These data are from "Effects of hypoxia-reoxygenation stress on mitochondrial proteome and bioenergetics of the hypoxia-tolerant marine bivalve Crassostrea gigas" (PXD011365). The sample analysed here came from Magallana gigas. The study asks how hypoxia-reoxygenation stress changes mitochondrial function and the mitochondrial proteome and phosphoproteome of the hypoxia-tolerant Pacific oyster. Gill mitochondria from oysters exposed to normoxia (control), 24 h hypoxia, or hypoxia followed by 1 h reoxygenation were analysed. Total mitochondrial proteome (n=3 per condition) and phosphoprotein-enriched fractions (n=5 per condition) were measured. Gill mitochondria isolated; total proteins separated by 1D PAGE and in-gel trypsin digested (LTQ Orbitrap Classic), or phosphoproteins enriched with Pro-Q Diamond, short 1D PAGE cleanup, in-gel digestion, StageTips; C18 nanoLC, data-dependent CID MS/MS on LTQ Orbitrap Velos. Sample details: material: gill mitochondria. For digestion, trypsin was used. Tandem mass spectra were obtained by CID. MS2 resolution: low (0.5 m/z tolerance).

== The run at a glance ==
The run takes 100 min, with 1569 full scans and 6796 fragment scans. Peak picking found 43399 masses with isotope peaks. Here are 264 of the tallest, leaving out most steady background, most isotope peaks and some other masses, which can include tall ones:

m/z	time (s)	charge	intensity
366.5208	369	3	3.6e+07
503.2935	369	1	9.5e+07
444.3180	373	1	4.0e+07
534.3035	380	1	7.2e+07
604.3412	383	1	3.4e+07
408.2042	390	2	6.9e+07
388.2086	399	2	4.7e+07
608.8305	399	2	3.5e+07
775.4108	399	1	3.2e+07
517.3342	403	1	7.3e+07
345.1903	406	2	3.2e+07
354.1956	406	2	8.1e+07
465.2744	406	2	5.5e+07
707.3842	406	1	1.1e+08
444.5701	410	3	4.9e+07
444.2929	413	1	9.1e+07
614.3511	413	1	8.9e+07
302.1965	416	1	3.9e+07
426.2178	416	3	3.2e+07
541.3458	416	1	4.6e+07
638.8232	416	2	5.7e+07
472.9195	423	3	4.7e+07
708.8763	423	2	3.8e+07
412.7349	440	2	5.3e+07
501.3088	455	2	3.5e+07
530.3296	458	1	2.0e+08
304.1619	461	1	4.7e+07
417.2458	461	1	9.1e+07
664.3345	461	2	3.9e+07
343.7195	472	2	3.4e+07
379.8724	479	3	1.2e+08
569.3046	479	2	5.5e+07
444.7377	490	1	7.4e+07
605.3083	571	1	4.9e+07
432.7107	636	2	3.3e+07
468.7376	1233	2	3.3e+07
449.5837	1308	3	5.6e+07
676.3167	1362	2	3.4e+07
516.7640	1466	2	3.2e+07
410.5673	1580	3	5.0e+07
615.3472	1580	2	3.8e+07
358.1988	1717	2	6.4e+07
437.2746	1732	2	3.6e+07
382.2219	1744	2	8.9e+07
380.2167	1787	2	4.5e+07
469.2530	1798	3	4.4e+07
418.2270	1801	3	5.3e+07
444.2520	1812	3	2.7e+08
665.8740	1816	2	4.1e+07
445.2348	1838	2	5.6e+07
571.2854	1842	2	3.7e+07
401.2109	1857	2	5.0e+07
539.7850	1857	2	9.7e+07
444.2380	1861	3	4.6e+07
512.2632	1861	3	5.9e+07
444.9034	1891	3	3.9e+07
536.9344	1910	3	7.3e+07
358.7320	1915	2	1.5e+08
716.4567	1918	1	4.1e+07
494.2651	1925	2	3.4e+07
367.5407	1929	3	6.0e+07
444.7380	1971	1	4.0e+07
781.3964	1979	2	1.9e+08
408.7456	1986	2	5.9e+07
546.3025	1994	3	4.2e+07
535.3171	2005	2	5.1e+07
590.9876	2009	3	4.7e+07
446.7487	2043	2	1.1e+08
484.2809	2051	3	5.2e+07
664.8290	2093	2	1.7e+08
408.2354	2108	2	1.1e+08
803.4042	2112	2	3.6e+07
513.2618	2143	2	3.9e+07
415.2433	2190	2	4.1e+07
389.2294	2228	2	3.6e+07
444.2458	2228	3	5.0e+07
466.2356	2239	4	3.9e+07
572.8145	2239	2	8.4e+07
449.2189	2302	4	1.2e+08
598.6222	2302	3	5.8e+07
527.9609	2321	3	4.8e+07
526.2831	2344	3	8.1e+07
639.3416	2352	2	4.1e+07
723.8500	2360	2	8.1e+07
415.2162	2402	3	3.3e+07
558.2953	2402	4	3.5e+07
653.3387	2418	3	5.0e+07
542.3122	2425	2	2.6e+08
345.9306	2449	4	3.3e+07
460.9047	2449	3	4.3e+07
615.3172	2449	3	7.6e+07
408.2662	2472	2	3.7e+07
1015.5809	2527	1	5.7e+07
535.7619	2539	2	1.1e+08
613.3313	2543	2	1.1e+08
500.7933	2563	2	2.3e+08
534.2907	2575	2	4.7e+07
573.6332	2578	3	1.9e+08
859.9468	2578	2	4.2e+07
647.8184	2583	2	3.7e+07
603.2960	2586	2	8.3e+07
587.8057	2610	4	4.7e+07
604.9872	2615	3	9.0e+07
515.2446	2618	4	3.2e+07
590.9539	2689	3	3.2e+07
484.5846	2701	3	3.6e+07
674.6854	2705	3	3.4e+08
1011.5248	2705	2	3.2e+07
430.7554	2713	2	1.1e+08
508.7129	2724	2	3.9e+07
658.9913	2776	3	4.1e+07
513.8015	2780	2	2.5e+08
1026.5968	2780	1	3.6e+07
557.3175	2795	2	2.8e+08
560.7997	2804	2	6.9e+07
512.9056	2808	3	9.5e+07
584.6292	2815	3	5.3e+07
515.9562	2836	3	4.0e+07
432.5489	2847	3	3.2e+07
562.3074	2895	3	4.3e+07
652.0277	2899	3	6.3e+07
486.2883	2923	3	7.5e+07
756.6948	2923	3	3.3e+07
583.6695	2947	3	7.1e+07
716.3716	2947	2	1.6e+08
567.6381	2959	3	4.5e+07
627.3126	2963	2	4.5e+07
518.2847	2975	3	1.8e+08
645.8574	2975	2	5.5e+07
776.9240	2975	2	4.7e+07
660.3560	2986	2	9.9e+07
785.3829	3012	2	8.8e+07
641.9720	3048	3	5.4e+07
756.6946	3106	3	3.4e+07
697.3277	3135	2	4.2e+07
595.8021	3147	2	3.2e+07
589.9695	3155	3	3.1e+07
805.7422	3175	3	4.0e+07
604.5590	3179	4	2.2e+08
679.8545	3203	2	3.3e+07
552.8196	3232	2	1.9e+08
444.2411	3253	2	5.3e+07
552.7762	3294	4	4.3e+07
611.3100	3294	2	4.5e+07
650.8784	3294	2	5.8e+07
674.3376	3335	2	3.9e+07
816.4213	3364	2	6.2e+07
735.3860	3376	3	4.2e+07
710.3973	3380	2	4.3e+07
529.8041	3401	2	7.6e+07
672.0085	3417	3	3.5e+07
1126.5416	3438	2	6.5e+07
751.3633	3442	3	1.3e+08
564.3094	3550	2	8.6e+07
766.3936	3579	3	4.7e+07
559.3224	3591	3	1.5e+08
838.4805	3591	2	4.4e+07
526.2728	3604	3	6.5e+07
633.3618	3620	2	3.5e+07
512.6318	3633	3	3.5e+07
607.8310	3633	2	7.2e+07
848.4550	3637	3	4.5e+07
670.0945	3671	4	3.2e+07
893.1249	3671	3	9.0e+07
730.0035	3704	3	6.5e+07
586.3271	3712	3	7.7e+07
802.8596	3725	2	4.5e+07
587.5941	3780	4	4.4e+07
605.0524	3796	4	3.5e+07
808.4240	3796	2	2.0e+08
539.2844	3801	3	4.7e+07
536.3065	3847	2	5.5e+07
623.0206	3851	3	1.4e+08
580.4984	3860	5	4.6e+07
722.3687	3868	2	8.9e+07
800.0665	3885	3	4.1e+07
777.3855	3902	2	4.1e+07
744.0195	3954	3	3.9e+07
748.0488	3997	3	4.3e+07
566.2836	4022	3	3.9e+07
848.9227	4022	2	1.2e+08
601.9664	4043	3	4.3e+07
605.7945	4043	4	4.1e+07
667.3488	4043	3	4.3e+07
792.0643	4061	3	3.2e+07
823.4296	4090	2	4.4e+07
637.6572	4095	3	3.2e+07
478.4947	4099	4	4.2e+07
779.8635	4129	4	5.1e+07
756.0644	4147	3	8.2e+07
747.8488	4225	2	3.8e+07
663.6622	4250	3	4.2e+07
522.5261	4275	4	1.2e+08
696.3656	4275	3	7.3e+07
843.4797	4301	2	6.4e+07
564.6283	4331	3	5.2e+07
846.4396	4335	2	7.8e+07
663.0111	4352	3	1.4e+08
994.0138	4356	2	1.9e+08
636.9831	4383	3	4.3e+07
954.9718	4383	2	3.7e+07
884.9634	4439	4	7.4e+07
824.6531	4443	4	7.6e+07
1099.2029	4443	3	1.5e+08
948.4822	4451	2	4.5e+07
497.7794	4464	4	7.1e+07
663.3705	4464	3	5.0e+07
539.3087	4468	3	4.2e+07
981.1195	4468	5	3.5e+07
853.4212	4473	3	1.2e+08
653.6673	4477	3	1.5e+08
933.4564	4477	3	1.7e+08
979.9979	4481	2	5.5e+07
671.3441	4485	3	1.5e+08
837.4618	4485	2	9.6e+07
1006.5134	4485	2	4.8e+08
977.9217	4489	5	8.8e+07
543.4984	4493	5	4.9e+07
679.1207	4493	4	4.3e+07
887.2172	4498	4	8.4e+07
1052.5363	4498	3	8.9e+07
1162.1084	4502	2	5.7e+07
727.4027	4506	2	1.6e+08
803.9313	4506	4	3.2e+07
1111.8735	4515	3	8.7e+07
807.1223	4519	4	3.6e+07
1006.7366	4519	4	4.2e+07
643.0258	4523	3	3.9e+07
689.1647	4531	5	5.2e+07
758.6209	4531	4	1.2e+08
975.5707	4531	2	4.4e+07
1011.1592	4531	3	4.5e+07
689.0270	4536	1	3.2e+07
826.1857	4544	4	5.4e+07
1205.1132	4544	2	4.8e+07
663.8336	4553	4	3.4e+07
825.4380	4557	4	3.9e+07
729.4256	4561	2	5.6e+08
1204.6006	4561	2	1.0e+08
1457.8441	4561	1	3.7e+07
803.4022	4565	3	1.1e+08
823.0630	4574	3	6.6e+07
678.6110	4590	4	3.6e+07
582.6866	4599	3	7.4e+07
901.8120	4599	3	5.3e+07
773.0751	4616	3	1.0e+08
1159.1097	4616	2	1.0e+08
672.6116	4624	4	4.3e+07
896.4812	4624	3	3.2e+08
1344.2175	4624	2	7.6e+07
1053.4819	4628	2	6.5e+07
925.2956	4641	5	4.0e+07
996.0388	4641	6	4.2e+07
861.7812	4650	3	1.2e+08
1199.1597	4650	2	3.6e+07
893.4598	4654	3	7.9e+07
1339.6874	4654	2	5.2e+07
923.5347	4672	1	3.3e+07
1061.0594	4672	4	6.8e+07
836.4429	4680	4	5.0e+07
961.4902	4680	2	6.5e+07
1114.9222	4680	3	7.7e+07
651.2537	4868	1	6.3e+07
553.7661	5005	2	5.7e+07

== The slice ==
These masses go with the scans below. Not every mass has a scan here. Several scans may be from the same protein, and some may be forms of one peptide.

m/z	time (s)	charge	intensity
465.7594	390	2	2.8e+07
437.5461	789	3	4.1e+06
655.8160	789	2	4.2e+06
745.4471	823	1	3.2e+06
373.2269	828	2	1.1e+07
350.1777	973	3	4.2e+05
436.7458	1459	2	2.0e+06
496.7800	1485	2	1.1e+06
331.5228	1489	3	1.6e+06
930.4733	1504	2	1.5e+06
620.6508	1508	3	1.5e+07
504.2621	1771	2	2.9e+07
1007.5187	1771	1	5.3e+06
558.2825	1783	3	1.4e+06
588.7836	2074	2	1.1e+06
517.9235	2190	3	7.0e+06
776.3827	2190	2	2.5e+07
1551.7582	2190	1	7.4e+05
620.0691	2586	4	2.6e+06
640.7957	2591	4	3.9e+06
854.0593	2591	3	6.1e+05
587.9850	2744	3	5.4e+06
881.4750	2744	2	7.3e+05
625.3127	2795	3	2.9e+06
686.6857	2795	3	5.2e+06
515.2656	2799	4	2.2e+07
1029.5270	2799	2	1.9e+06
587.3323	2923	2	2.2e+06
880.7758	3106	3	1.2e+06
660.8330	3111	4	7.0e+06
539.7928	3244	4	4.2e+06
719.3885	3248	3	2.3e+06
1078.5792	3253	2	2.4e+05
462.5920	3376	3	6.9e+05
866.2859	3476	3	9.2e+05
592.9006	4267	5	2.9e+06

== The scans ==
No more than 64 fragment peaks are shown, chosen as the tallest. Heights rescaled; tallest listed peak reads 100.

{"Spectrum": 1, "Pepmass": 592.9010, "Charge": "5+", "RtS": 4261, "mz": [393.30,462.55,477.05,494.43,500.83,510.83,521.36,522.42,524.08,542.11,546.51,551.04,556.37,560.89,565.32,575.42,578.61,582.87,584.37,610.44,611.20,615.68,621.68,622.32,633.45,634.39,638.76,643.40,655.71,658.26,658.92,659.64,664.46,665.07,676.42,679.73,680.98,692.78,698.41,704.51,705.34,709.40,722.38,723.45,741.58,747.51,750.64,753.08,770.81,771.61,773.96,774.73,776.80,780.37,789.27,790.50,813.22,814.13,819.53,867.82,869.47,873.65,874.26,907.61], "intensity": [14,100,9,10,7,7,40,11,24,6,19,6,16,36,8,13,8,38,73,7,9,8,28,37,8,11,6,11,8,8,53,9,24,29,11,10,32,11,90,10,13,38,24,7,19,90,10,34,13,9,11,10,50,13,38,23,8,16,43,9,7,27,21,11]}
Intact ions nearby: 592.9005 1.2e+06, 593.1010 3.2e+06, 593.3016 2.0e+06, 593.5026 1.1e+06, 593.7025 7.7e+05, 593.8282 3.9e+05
What each peak is:
mz,ion
393.30,y3
500.83,y12^3
521.36,y4
522.42,y4+i
551.04,y9^2
575.42,b5-18 or b14^3
634.39,y5
698.41,y17^3
705.34,y6
722.38,b6
723.45,b6+i
750.64,y12^2
753.08,b18^3
789.27,b13^2
869.47,b7
Peptide: KITYSEFTQLIHDFHEEHALQAFR [0.99]

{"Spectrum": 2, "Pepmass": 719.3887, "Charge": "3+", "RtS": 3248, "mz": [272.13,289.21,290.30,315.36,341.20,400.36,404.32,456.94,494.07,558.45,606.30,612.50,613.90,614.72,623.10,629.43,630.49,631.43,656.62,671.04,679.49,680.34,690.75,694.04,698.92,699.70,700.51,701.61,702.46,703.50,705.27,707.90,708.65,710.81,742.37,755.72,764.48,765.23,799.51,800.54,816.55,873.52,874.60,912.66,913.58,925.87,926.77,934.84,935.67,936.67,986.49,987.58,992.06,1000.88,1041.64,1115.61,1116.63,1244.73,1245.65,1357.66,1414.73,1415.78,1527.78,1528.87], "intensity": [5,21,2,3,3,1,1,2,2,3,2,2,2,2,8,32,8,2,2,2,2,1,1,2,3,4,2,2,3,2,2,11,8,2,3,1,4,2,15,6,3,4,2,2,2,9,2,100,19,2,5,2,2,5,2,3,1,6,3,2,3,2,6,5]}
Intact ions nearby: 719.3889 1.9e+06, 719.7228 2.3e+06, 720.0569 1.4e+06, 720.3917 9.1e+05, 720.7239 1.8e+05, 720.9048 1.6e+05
What each peak is:
mz,ion
272.13,y2-17
289.21,y2
315.36,y5^2
456.94,y8^2
494.07,b9^2
558.45,b10^2
623.10,b11^2
629.43,y5
630.49,y5+i
679.49,b12^2
698.92,b13-18^2
707.90,b13^2
742.37,y6
764.48,b14^2
799.51,y7
800.54,y7+i
816.55,b7
873.52,b8
874.60,b8+i
925.87,b17-18^2
934.84,b17^2
986.49,b9
987.58,b9+i
1000.88,y18^2
1041.64,y9
1115.61,b10
1116.63,b10+i
1244.73,b11
1245.65,b11+i
1414.73,b13
1415.78,b13+i
1527.78,b14
1528.87,b14+i
Peptide: RPFTSNIGLEELGIPKDNR [0.99]

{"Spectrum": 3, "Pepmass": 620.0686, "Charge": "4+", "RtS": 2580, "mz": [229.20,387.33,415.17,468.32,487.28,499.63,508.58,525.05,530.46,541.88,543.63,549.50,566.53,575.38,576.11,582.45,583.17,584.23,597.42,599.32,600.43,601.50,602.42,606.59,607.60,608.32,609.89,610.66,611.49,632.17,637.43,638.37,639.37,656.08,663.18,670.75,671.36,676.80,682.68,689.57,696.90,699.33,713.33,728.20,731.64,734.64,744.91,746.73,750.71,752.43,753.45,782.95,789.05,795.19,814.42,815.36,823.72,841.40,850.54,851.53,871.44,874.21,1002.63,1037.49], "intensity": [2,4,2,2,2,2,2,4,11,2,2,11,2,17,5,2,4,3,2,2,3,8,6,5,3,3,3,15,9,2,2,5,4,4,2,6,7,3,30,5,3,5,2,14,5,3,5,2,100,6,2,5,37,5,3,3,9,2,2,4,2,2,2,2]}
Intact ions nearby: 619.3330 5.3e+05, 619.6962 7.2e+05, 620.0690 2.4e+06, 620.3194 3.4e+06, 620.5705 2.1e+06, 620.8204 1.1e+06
What each peak is:
mz,ion
229.20,b2
530.46,y15^3
549.50,y16^3
575.38,y11^2
682.68,y20^3
689.57,y13^2
750.71,y22^3
789.05,y23^3
823.72,y16^2
1037.49,b21^2
Peptide: IDGFGKITGPNEVTVSKADGSQEK [0.99]

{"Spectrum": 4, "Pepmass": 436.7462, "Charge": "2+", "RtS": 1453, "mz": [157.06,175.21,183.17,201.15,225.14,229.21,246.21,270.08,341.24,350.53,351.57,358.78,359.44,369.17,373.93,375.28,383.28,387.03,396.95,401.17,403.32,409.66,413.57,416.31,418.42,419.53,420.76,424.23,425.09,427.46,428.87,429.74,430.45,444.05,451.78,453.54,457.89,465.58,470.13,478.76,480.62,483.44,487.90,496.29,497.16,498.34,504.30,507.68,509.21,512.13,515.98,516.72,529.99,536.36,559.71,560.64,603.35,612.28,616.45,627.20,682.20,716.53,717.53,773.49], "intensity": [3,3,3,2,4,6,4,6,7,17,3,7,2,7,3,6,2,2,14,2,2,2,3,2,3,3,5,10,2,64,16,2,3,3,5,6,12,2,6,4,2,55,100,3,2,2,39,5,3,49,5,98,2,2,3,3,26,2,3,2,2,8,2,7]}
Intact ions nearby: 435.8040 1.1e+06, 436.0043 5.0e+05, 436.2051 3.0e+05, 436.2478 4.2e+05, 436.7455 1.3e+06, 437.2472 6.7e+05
What each peak is:
mz,ion
175.21,y1
229.21,y2-17
246.21,y2
375.28,y3
427.46,prec-18^2
498.34,b5
504.30,y4
603.35,y5
716.53,y6
717.53,y6+i
773.49,y7
Peptide: VGLVEEAR [0.99]

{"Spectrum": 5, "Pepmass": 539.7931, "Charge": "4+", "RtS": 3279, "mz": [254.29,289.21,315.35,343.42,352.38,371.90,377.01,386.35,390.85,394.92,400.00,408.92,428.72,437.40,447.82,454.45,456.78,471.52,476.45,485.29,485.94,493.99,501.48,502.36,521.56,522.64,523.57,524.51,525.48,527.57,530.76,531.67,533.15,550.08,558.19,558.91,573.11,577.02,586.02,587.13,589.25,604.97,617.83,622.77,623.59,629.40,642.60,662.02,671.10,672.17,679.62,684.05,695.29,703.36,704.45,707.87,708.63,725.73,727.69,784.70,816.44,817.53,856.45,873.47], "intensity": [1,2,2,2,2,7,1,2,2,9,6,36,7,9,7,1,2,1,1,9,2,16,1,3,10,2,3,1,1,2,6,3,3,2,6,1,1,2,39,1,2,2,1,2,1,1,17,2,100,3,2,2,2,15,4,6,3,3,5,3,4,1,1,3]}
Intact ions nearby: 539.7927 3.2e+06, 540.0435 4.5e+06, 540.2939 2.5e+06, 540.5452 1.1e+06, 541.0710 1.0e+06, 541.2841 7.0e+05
The same neutral mass as scan 2, in a different charge state. Recurring here: that scan's b7, b8, b9^2, b12^2, b13^2 and y2.
What each peak is:
mz,ion
289.21,y2
371.90,y6^2
408.92,b7^2
437.40,b8^2
493.99,b9^2
502.36,b4
521.56,y9^2
586.02,y10^2
642.60,y11^2
671.10,y12^2
679.62,b12^2
703.36,b6
704.45,b6+i
707.87,b13^2
727.69,y13^2
784.70,y14^2
816.44,b7
817.53,b7+i
873.47,b8
Peptide: RPFTSNIGLEELGIPKDNR [0.99]

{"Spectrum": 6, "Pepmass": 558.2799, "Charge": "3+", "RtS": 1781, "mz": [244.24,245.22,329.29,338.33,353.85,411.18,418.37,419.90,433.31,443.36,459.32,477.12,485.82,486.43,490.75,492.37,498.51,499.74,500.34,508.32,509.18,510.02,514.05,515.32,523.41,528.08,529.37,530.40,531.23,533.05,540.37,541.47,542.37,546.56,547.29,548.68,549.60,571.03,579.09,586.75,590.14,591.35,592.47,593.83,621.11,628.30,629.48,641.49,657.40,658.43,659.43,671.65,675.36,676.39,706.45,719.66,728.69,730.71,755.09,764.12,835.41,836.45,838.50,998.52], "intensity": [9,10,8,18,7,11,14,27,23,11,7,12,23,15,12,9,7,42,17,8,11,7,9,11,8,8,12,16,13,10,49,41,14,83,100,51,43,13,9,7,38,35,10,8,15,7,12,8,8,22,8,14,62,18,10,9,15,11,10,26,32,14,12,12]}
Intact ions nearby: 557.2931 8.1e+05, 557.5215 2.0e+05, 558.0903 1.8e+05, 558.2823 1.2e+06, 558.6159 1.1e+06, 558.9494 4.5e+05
What each peak is:
mz,ion
338.33,y6^2
353.85,b7^2
418.37,b8^2
419.90,y7^2
433.31,y4
490.75,b9-18^2
492.37,b5
499.74,b9^2
547.29,y5
621.11,b11^2
671.65,b12^2
675.36,y6
676.39,y6+i
706.45,b7
728.69,b13^2
764.12,b14^2 or y13-18^2
835.41,b8
836.45,b8+i
838.50,y7
998.52,b9
Peptide: AGHIIVDEYQNTNAK [0.99]

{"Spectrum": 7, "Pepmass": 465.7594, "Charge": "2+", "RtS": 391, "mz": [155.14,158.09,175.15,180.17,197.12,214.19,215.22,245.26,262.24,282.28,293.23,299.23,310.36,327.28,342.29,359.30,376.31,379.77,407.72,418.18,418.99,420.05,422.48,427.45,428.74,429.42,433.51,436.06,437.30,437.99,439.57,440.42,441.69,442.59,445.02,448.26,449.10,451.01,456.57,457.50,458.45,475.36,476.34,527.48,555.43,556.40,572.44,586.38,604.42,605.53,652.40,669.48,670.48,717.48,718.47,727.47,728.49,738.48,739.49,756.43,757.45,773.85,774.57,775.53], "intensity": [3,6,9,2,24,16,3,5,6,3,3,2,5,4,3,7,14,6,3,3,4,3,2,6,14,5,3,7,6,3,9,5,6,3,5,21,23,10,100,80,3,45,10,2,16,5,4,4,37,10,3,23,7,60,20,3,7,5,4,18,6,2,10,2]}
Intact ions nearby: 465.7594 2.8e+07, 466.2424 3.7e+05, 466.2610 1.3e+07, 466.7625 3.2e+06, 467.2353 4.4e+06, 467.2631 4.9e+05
What each peak is:
mz,ion
175.15,y1
197.12,b2-17
214.19,b2
245.26,y2-17
262.24,y2
299.23,a3
310.36,b3-17
327.28,b3
376.31,y3
456.57,prec-18^2
475.36,y4
476.34,y4+i
555.43,b5
556.40,b5+i
586.38,y5-18
604.42,y5
605.53,y5+i
652.40,b6-17
669.48,b6
670.48,b6+i
717.48,y6
718.47,y6+i
728.49,a7
738.48,b7-18
756.43,b7
757.45,b7+i
Peptide: GRIEVNSR [0.99]

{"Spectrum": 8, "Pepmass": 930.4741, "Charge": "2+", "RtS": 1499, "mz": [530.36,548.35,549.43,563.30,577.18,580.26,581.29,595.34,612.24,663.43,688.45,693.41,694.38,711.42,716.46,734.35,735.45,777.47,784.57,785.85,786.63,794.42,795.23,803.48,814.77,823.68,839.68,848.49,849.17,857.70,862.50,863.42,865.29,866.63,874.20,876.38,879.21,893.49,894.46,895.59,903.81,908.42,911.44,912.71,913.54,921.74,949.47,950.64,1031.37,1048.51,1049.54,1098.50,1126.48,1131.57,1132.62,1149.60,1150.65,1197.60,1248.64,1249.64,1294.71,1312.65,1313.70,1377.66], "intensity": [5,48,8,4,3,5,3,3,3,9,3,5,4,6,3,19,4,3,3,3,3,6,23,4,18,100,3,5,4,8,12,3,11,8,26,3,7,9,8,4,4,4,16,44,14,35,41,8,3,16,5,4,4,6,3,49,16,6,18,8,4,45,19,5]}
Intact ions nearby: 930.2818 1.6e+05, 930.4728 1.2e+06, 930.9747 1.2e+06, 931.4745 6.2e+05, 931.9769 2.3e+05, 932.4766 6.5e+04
What each peak is:
mz,ion
530.36,y5-18
548.35,y5
549.43,y5+i
595.34,b6-17
612.24,b6
663.43,y6
693.41,b7-18
711.42,b7
734.35,y7
735.45,y7+i
794.42,b8-18
795.23,y15^2 or b8-17
823.68,y16^2
857.70,b17^2
862.50,y8
863.42,y8+i
874.20,y17^2
893.49,b9-18
911.44,b9
921.74,prec-18^2
949.47,y9
950.64,y9+i
1048.51,y10
1049.54,y10+i
1126.48,b11
1131.57,y11-18
1149.60,y11
1150.65,y11+i
1197.60,b12
1248.64,y12
1249.64,y12+i
1294.71,b13-18
1312.65,b13
1313.70,b13+i
1377.66,y13
Peptide: ITGPNEVTVSKADGSQEK [0.99]

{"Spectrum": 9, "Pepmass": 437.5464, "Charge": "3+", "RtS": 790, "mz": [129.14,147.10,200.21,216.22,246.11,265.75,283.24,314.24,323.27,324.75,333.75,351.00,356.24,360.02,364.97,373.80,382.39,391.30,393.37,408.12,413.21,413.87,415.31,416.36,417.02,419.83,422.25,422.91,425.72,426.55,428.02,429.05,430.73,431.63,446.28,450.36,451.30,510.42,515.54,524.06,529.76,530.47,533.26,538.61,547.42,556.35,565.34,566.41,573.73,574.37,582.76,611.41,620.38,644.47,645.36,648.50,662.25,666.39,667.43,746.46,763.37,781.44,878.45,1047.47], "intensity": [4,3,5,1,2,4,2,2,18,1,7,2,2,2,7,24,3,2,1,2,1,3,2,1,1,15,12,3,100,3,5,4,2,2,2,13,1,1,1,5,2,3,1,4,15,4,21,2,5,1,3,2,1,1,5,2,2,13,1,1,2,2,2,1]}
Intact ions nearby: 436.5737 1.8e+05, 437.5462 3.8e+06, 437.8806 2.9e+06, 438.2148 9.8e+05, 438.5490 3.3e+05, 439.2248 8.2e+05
What each peak is:
mz,ion
129.14,y1-18
147.10,y1
200.21,b2
265.75,b5^2
323.27,b6^2
333.75,y6^2
373.80,b7^2
382.39,y7-18^2
391.30,y7^2
422.25,b8-18^2
450.36,y4
451.30,y4+i
530.47,b5
547.42,y10-18^2 or y5-18
556.35,y10^2
565.34,y5
566.41,y5+i
582.76,b11^2
611.41,y11-18^2
645.36,b6
666.39,y6
667.43,y6+i
781.44,y7
Peptide: AKTNDDTDGFVK [0.99]

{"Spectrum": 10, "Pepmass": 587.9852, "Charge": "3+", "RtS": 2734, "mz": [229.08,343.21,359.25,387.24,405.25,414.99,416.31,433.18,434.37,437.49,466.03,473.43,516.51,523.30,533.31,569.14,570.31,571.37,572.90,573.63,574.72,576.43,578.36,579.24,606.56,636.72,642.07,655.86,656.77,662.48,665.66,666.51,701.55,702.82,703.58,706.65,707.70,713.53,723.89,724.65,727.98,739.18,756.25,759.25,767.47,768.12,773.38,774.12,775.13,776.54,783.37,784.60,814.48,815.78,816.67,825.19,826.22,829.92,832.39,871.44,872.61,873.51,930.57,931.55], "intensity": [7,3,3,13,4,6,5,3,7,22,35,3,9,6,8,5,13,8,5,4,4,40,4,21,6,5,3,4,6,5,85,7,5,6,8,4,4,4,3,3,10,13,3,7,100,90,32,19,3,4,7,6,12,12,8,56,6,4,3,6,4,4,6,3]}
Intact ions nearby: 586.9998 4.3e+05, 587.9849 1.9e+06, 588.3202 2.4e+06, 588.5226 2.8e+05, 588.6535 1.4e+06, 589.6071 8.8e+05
What each peak is:
mz,ion
229.08,b2
433.18,b4
434.37,y4
437.49,y8^2
466.03,y9^2
516.51,y10^2
533.31,y5
572.90,y11^2
662.48,y6
665.66,y13^2
739.18,y14^2
767.47,y15^2
776.54,y7
814.48,b8-18
825.19,y16^2
832.39,b8
873.51,y8
930.57,y9
931.55,y9+i
Peptide: IDGFGKITGPNEVTVSK [0.99]

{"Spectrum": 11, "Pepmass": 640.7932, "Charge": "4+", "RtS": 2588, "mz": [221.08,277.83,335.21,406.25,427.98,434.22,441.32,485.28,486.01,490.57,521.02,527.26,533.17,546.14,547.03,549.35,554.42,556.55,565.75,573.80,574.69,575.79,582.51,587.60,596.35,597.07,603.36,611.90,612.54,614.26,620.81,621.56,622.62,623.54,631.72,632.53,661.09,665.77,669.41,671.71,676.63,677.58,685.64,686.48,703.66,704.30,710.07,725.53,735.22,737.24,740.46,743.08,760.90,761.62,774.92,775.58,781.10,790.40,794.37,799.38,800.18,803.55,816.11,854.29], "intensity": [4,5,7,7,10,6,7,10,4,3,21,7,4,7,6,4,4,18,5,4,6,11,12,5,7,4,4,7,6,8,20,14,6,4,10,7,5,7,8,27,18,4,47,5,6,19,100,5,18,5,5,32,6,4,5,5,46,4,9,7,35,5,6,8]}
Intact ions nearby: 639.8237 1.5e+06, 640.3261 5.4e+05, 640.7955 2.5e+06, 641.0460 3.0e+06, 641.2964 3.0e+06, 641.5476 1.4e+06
What each peak is:
mz,ion
335.21,b3
427.98,y7^2
434.22,b4
441.32,y3
485.28,y8^2
521.02,y9^2
549.35,b5
554.42,y4
556.55,y10^2
575.79,y15^3
620.81,y11^2
669.41,y5
671.71,y18^3
676.63,y12-18^2
685.64,y12^2
704.30,b7-17
710.07,y19^3
735.22,y13^2
740.46,y6
743.08,y20^3
781.10,y21^3
800.18,y22^3
Peptide: YGNVDATDKQVEEAADNADIHER [0.99]

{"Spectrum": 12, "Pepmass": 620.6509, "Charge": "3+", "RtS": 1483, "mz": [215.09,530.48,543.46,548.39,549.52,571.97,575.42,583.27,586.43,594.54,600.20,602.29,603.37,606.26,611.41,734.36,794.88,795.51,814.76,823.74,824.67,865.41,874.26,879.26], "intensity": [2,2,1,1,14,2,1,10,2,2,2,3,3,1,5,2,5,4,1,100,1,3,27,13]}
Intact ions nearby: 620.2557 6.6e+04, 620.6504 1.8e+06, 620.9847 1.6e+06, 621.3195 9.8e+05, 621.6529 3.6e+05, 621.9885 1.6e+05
The same neutral mass as scan 8, at another charge and at about the same time. Shared peaks include that scan's y7, y16^2 and y17^2.
What each peak is:
mz,ion
549.52,y16^3
583.27,y17^3
734.36,y7
794.88,y15^2
823.74,y16^2
874.26,y17^2
Peptide: ITGPNEVTVSKADGSQEK [0.90]

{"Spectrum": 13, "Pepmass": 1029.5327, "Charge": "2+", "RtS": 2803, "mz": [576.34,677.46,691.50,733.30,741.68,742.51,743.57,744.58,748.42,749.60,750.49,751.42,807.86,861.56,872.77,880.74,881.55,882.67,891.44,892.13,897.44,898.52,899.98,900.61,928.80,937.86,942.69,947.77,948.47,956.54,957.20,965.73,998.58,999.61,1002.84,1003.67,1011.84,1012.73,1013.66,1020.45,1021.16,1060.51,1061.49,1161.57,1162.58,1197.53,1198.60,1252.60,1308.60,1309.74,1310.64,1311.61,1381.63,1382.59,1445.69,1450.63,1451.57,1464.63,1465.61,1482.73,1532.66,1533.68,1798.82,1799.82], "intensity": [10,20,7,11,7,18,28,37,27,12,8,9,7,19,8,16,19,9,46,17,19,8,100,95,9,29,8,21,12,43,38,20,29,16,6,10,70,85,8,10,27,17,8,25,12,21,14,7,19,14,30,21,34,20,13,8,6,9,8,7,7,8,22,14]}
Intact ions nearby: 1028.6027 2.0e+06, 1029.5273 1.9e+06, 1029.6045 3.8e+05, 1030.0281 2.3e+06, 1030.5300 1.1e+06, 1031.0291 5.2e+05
What each peak is:
mz,ion
576.34,y5
677.46,y6
691.50,b12^2
733.30,b7-17
748.42,y7
749.60,y7+i
861.56,y8
897.44,b8
898.52,b8+i
899.98,b16^2
956.54,b17^2
998.58,y9
999.61,y9+i
1020.45,prec-18^2
1060.51,b9
1061.49,b9+i
1161.57,y10
1162.58,y10+i
1197.53,b10
1198.60,b10+i
1308.60,y11
1309.74,y11+i
1310.64,b11
1311.61,b11+i
1381.63,b12
1382.59,b12+i
1445.69,y12
1464.63,b13-18
1482.73,b13
1532.66,y13
1533.68,y13+i
1798.82,b16
1799.82,b16+i
Peptide: ALLNNSHFYHLATSNDLK [0.90]

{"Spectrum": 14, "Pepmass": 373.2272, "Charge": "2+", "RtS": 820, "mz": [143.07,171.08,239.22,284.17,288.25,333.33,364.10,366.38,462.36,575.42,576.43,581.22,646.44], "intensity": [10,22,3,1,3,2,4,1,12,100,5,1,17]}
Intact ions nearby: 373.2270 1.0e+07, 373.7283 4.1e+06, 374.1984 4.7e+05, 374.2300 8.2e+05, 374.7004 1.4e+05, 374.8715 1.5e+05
What each peak is:
mz,ion
143.07,a2
171.08,b2
284.17,b3
288.25,y5^2
333.33,y3
364.10,prec-18^2
462.36,y4
575.42,y5
576.43,y5+i
646.44,y6
Peptide: VAIESVK [0.99]

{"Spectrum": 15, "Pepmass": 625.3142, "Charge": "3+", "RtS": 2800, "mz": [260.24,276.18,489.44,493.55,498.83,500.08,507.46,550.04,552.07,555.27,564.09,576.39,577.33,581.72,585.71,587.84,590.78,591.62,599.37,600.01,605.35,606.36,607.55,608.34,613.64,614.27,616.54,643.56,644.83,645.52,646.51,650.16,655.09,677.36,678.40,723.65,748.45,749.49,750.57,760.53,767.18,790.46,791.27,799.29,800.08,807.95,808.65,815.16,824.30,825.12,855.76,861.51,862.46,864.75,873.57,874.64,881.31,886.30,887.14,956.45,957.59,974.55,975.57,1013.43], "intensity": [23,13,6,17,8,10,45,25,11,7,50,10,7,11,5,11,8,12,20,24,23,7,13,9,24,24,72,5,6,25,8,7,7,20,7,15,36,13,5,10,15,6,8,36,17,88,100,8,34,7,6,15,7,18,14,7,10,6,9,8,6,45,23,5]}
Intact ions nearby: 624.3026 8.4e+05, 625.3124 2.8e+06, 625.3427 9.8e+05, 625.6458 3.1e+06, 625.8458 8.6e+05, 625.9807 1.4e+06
Relative to scan 13, this peptide measures about 184.13 Da lighter. Shared peaks include scan 13's y5, y6, y7 and y8. Moved by the same mass, divided by the ion's charge: that scan's b10 to 1013.43 (b8 here), b12^2 to 599.37 (b10^2 here), b16^2 to 807.95 (b14^2 here), b17^2 to 864.75 (b15^2 here).
What each peak is:
mz,ion
260.24,y2
489.44,y4
500.08,y9^2
507.46,b8^2
564.09,b9^2
576.39,y5
581.72,y10^2 or y15-18^3
587.84,y15^3
599.37,b10^2
650.16,b11^2
655.09,y11^2
677.36,y6
678.40,y6+i
723.65,y12^2
748.45,y7
749.49,y7+i
767.18,y13^2
807.95,b14^2
824.30,y14^2
861.51,y8
862.46,y8+i
864.75,b15^2
881.31,y15^2
1013.43,b8
Peptide: LNNSHFYHLATSNDLK [0.99]

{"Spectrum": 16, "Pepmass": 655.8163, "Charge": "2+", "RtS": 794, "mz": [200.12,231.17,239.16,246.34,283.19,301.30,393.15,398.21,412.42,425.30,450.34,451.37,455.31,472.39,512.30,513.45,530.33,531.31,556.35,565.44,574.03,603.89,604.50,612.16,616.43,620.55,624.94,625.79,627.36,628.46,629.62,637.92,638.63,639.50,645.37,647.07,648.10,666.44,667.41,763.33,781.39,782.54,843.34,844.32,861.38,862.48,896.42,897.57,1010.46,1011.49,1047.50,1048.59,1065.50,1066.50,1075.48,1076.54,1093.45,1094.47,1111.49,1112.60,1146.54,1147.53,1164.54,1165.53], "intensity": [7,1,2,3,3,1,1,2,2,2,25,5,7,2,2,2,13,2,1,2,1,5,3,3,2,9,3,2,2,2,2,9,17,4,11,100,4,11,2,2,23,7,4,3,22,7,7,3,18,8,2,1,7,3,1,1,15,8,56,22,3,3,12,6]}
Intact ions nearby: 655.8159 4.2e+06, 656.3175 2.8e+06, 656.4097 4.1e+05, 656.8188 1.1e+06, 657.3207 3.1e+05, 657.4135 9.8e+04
Same neutral mass as scan 9, in a different charge state and at about the same time. Recurring here: that scan's b2, b5, b6, y4, y5, y6 and y7.
What each peak is:
mz,ion
200.12,b2
246.34,y2
283.19,b3-18
398.21,b4-17
450.34,y4
451.37,y4+i
512.30,b5-18
530.33,b5
531.31,b5+i
565.44,y5
620.55,y11^2
627.36,b6-18
645.37,b6
647.07,prec-18^2
666.44,y6
667.41,y6+i
781.39,y7
782.54,y7+i
843.34,b8-18
861.38,b8
862.48,b8+i
896.42,y8
897.57,y8+i
1010.46,y9
1011.49,y9+i
1047.50,b10-18
1065.50,b10
1066.50,b10+i
1093.45,y10-18
1111.49,y10
1112.60,y10+i
1146.54,b11-18
1164.54,b11
1165.53,b11+i
Peptide: AKTNDDTDGFVK [0.99]

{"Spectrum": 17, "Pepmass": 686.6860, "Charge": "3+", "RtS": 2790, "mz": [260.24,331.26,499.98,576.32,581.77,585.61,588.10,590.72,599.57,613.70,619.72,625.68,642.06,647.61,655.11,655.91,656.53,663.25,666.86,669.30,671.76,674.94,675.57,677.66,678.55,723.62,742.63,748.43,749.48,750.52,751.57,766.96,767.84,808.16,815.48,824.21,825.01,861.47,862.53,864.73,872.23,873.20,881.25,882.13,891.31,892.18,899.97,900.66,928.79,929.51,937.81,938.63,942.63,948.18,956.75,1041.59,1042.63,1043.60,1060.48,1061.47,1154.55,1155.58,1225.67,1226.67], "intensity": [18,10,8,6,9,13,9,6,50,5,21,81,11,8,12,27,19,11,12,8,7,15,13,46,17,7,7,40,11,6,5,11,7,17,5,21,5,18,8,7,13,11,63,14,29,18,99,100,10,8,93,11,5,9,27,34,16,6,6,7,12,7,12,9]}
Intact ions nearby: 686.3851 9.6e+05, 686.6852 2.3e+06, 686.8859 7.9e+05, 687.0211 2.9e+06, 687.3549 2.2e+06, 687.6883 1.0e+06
Same neutral mass as scan 13, at another charge and at about the same time. The peaks in common include scan 13's b9, b16^2, b17^2, y5, y6, y7 and y8.
What each peak is:
mz,ion
260.24,y2
499.98,y9^2
576.32,y5
581.77,y10^2 or y15-18^3
599.57,b10^2
625.68,y16^3
655.11,y11^2
655.91,b11^2
663.25,y17^3
677.66,y6
678.55,y6+i
723.62,y12^2
748.43,y7
749.48,y7+i
766.96,y13^2
824.21,y14^2
861.47,y8
862.53,y8+i
881.25,y15^2
899.97,b16^2
937.81,y16^2
956.75,b17^2
1060.48,b9
Peptide: ALLNNSHFYHLATSNDLK [0.99]

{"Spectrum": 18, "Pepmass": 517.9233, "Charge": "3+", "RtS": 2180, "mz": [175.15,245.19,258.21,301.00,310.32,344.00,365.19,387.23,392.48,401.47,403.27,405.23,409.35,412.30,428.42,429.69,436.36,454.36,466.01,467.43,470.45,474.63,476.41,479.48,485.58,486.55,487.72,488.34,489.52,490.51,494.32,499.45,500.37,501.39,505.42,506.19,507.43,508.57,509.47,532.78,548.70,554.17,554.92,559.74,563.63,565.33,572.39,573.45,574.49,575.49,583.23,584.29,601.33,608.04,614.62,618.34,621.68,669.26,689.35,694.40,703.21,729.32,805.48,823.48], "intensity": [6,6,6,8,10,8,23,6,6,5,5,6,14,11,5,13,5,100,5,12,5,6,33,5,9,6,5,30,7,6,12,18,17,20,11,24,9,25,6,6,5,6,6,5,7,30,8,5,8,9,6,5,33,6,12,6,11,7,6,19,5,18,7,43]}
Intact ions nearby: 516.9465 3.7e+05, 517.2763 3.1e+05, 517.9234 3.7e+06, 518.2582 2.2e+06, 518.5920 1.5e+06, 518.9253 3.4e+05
What each peak is:
mz,ion
310.32,y2
365.19,b6^2
409.35,y3
412.30,y7^2
429.69,b7^2
467.43,y8-18^2
476.41,y8^2
488.34,b4
489.52,b4+i
494.32,b8^2
508.57,y4
509.47,y4+i
565.33,y5
601.33,b5
694.40,y6
729.32,b6
823.48,y7
Peptide: TEEQLQEEGVVYK [0.99]

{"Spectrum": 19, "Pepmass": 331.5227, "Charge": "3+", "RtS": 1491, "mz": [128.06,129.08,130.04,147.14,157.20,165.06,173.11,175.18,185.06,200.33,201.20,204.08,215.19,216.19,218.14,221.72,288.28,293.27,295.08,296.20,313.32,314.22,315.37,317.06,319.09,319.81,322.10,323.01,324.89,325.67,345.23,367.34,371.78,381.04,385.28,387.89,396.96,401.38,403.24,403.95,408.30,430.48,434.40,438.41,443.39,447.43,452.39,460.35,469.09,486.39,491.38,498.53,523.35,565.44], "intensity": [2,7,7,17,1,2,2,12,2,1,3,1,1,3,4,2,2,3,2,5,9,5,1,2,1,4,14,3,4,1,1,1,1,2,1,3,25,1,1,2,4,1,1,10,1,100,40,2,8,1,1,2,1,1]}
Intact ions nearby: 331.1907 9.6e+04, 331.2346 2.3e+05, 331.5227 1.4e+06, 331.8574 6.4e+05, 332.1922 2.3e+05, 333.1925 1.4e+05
What each peak is:
mz,ion
129.08,y1-18
147.14,y1
201.20,b2
293.27,b5^2
322.10,b6^2
396.96,y7^2
408.30,y4
438.41,y8-18^2
447.43,y8^2
452.39,b4-18
Peptide: VTRIDGFGK [0.99]

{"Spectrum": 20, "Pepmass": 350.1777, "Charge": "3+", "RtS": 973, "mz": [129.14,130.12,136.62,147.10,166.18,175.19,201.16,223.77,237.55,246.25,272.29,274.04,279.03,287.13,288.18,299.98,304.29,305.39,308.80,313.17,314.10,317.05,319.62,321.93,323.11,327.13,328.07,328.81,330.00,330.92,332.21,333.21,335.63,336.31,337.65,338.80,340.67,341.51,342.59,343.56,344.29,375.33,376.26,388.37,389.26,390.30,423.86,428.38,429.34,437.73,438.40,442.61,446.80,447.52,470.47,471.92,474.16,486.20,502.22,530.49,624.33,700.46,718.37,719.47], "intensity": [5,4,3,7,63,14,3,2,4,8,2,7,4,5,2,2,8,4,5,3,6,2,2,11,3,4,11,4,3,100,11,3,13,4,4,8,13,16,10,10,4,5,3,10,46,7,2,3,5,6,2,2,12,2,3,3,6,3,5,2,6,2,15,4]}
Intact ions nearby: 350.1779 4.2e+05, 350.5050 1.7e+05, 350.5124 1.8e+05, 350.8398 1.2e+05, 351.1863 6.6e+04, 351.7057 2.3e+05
What each peak is:
mz,ion
147.10,a2
166.18,b3^2
175.19,y1 or b2
272.29,y2
330.92,y7^2 or b3
388.37,b4
389.26,b9^2
718.37,y8
719.47,y8+i
Peptide: SSRGASGSSPR [0.75]; none of these [0.25]

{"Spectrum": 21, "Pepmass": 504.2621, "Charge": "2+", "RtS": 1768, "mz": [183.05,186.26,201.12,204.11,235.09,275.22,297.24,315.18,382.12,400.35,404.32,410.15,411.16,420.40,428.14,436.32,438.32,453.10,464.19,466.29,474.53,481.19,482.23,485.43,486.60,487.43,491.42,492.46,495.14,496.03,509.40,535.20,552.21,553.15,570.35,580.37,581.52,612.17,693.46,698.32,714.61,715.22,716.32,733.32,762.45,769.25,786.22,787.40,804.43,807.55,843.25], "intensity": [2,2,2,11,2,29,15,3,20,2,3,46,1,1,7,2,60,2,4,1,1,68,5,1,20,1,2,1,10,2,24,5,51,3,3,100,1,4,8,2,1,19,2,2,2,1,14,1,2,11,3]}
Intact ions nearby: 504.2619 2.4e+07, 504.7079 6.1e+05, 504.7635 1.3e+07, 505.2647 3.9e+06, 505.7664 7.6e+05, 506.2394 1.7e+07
What each peak is:
mz,ion
204.11,y2
275.22,y3
297.24,b3-18
315.18,b3
404.32,y8^2
410.15,b4-18
428.14,b4
438.32,y4
495.14,prec-18^2
509.40,y5
570.35,b6
580.37,y6
581.52,y6+i
693.46,y7
807.55,y8
Peptide: EANLAAYAGK [0.99]

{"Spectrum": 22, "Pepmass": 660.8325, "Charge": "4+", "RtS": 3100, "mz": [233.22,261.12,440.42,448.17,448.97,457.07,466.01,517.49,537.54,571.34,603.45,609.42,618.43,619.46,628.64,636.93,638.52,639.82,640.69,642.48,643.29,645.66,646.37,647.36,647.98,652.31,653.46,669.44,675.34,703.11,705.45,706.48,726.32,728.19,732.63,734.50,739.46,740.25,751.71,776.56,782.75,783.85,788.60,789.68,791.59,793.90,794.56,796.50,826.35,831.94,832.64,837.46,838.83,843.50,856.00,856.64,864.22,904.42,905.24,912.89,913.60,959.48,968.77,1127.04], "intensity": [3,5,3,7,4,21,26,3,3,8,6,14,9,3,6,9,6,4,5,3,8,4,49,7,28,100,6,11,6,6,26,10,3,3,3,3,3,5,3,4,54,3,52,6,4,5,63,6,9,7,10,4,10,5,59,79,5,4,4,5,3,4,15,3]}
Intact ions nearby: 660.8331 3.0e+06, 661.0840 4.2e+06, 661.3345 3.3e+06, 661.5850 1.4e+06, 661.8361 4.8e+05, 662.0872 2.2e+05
What each peak is:
mz,ion
233.22,a2
261.12,b2
466.01,y8^2
517.49,y4
618.43,y5
619.46,y5+i
638.52,b5
705.45,y6
706.48,y6+i
782.75,b14-18^2 or b14-17^2
791.59,b14^2
856.00,b15^2
904.42,b16^2
968.77,b17^2
Peptide: LFYVDFGGRRPEGSEPQSTQLEK [0.99]

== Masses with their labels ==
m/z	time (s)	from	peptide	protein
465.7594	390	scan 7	GRIEVNSR	Dihydrolipoyl dehydrogenase (A0A8W8LVQ0)
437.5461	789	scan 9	AKTNDDTDGFVK	Dihydrolipoyl dehydrogenase (A0A8W8LVQ0)
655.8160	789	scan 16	AKTNDDTDGFVK	Dihydrolipoyl dehydrogenase (A0A8W8LVQ0)
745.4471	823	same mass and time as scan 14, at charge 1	VAIESVK	Dihydrolipoyl dehydrogenase (A0A8W8LVQ0)
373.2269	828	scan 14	VAIESVK	Dihydrolipoyl dehydrogenase (A0A8W8LVQ0)
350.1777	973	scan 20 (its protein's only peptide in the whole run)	SSRGASGSSPR (uncertain)	Double-stranded RNA-specific adenosine deaminase (A0A8W8HMF5), if the peptide is right (rests on one peptide)
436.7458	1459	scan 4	VGLVEEAR	Glutathione reductase (A0A8W8IL12)
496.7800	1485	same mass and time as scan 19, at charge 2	VTRIDGFGK	Dihydrolipoyl dehydrogenase (A0A8W8LVQ0)
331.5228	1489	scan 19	VTRIDGFGK	Dihydrolipoyl dehydrogenase (A0A8W8LVQ0)
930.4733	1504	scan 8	ITGPNEVTVSKADGSQEK	Dihydrolipoyl dehydrogenase (A0A8W8LVQ0)
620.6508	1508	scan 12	ITGPNEVTVSKADGSQEK	Dihydrolipoyl dehydrogenase (A0A8W8LVQ0)
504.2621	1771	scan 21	EANLAAYAGK	Dihydrolipoyl dehydrogenase (A0A8W8LVQ0)
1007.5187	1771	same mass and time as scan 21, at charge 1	EANLAAYAGK	Dihydrolipoyl dehydrogenase (A0A8W8LVQ0)
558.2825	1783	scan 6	AGHIIVDEYQNTNAK	Glutathione reductase (A0A8W8IL12)
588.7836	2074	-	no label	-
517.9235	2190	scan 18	TEEQLQEEGVVYK	Dihydrolipoyl dehydrogenase (A0A8W8LVQ0)
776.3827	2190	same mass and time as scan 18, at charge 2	TEEQLQEEGVVYK	Dihydrolipoyl dehydrogenase (A0A8W8LVQ0)
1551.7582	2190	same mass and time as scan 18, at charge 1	TEEQLQEEGVVYK	Dihydrolipoyl dehydrogenase (A0A8W8LVQ0)
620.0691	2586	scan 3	IDGFGKITGPNEVTVSKADGSQEK	Dihydrolipoyl dehydrogenase (A0A8W8LVQ0)
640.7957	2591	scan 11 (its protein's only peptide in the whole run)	YGNVDATDKQVEEAADNADIHER	ATP-binding cassette sub-family B member 6 (A0A8W8M8S6) (rests on one peptide)
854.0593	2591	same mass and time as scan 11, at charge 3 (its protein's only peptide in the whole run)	YGNVDATDKQVEEAADNADIHER	ATP-binding cassette sub-family B member 6 (A0A8W8M8S6) (rests on one peptide)
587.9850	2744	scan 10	IDGFGKITGPNEVTVSK	Dihydrolipoyl dehydrogenase (A0A8W8LVQ0)
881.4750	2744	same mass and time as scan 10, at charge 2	IDGFGKITGPNEVTVSK	Dihydrolipoyl dehydrogenase (A0A8W8LVQ0)
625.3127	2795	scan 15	LNNSHFYHLATSNDLK	Dihydrolipoyl dehydrogenase (A0A8W8LVQ0)
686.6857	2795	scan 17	ALLNNSHFYHLATSNDLK	Dihydrolipoyl dehydrogenase (A0A8W8LVQ0)
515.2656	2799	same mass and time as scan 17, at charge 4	ALLNNSHFYHLATSNDLK	Dihydrolipoyl dehydrogenase (A0A8W8LVQ0)
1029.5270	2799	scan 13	ALLNNSHFYHLATSNDLK	Dihydrolipoyl dehydrogenase (A0A8W8LVQ0)
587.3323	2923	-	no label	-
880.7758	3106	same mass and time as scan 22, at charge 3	LFYVDFGGRRPEGSEPQSTQLEK	Calcium-binding mitochondrial carrier protein Aralar1 (K1QSK4)
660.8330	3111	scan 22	LFYVDFGGRRPEGSEPQSTQLEK	Calcium-binding mitochondrial carrier protein Aralar1 (K1QSK4)
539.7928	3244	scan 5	RPFTSNIGLEELGIPKDNR	Dihydrolipoyl dehydrogenase (A0A8W8LVQ0)
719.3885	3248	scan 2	RPFTSNIGLEELGIPKDNR	Dihydrolipoyl dehydrogenase (A0A8W8LVQ0)
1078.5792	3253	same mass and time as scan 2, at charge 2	RPFTSNIGLEELGIPKDNR	Dihydrolipoyl dehydrogenase (A0A8W8LVQ0)
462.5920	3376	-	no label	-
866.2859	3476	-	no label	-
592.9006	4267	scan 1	KITYSEFTQLIHDFHEEHALQAFR	Calcium-binding mitochondrial carrier protein Aralar1 (K1QSK4)

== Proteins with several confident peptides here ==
- Scans 1 and 22: 2 peptides of Calcium-binding mitochondrial carrier protein Aralar1 (CGI_10018434, K1QSK4, Magallana gigas). These scans cover residues 590-613 and 1053-1075 of its 1114 residues.
- Scans 2, 3, 5, 7, 8, 9, 10, 12, 13, 14, 15, 16, 17, 18, 19 and 21: 12 peptides of Dihydrolipoyl dehydrogenase (A0A8W8LVQ0, Magallana gigas). These scans cover residues 82-99, 139-165, 282-288, 307-333, 396-408, 420-431 and 487-496 of its 500 residues.
- Scans 4 and 6: 2 peptides of Glutathione reductase (A0A8W8IL12, Magallana gigas). These scans cover residues 33-40 and 284-298 of its 452 residues.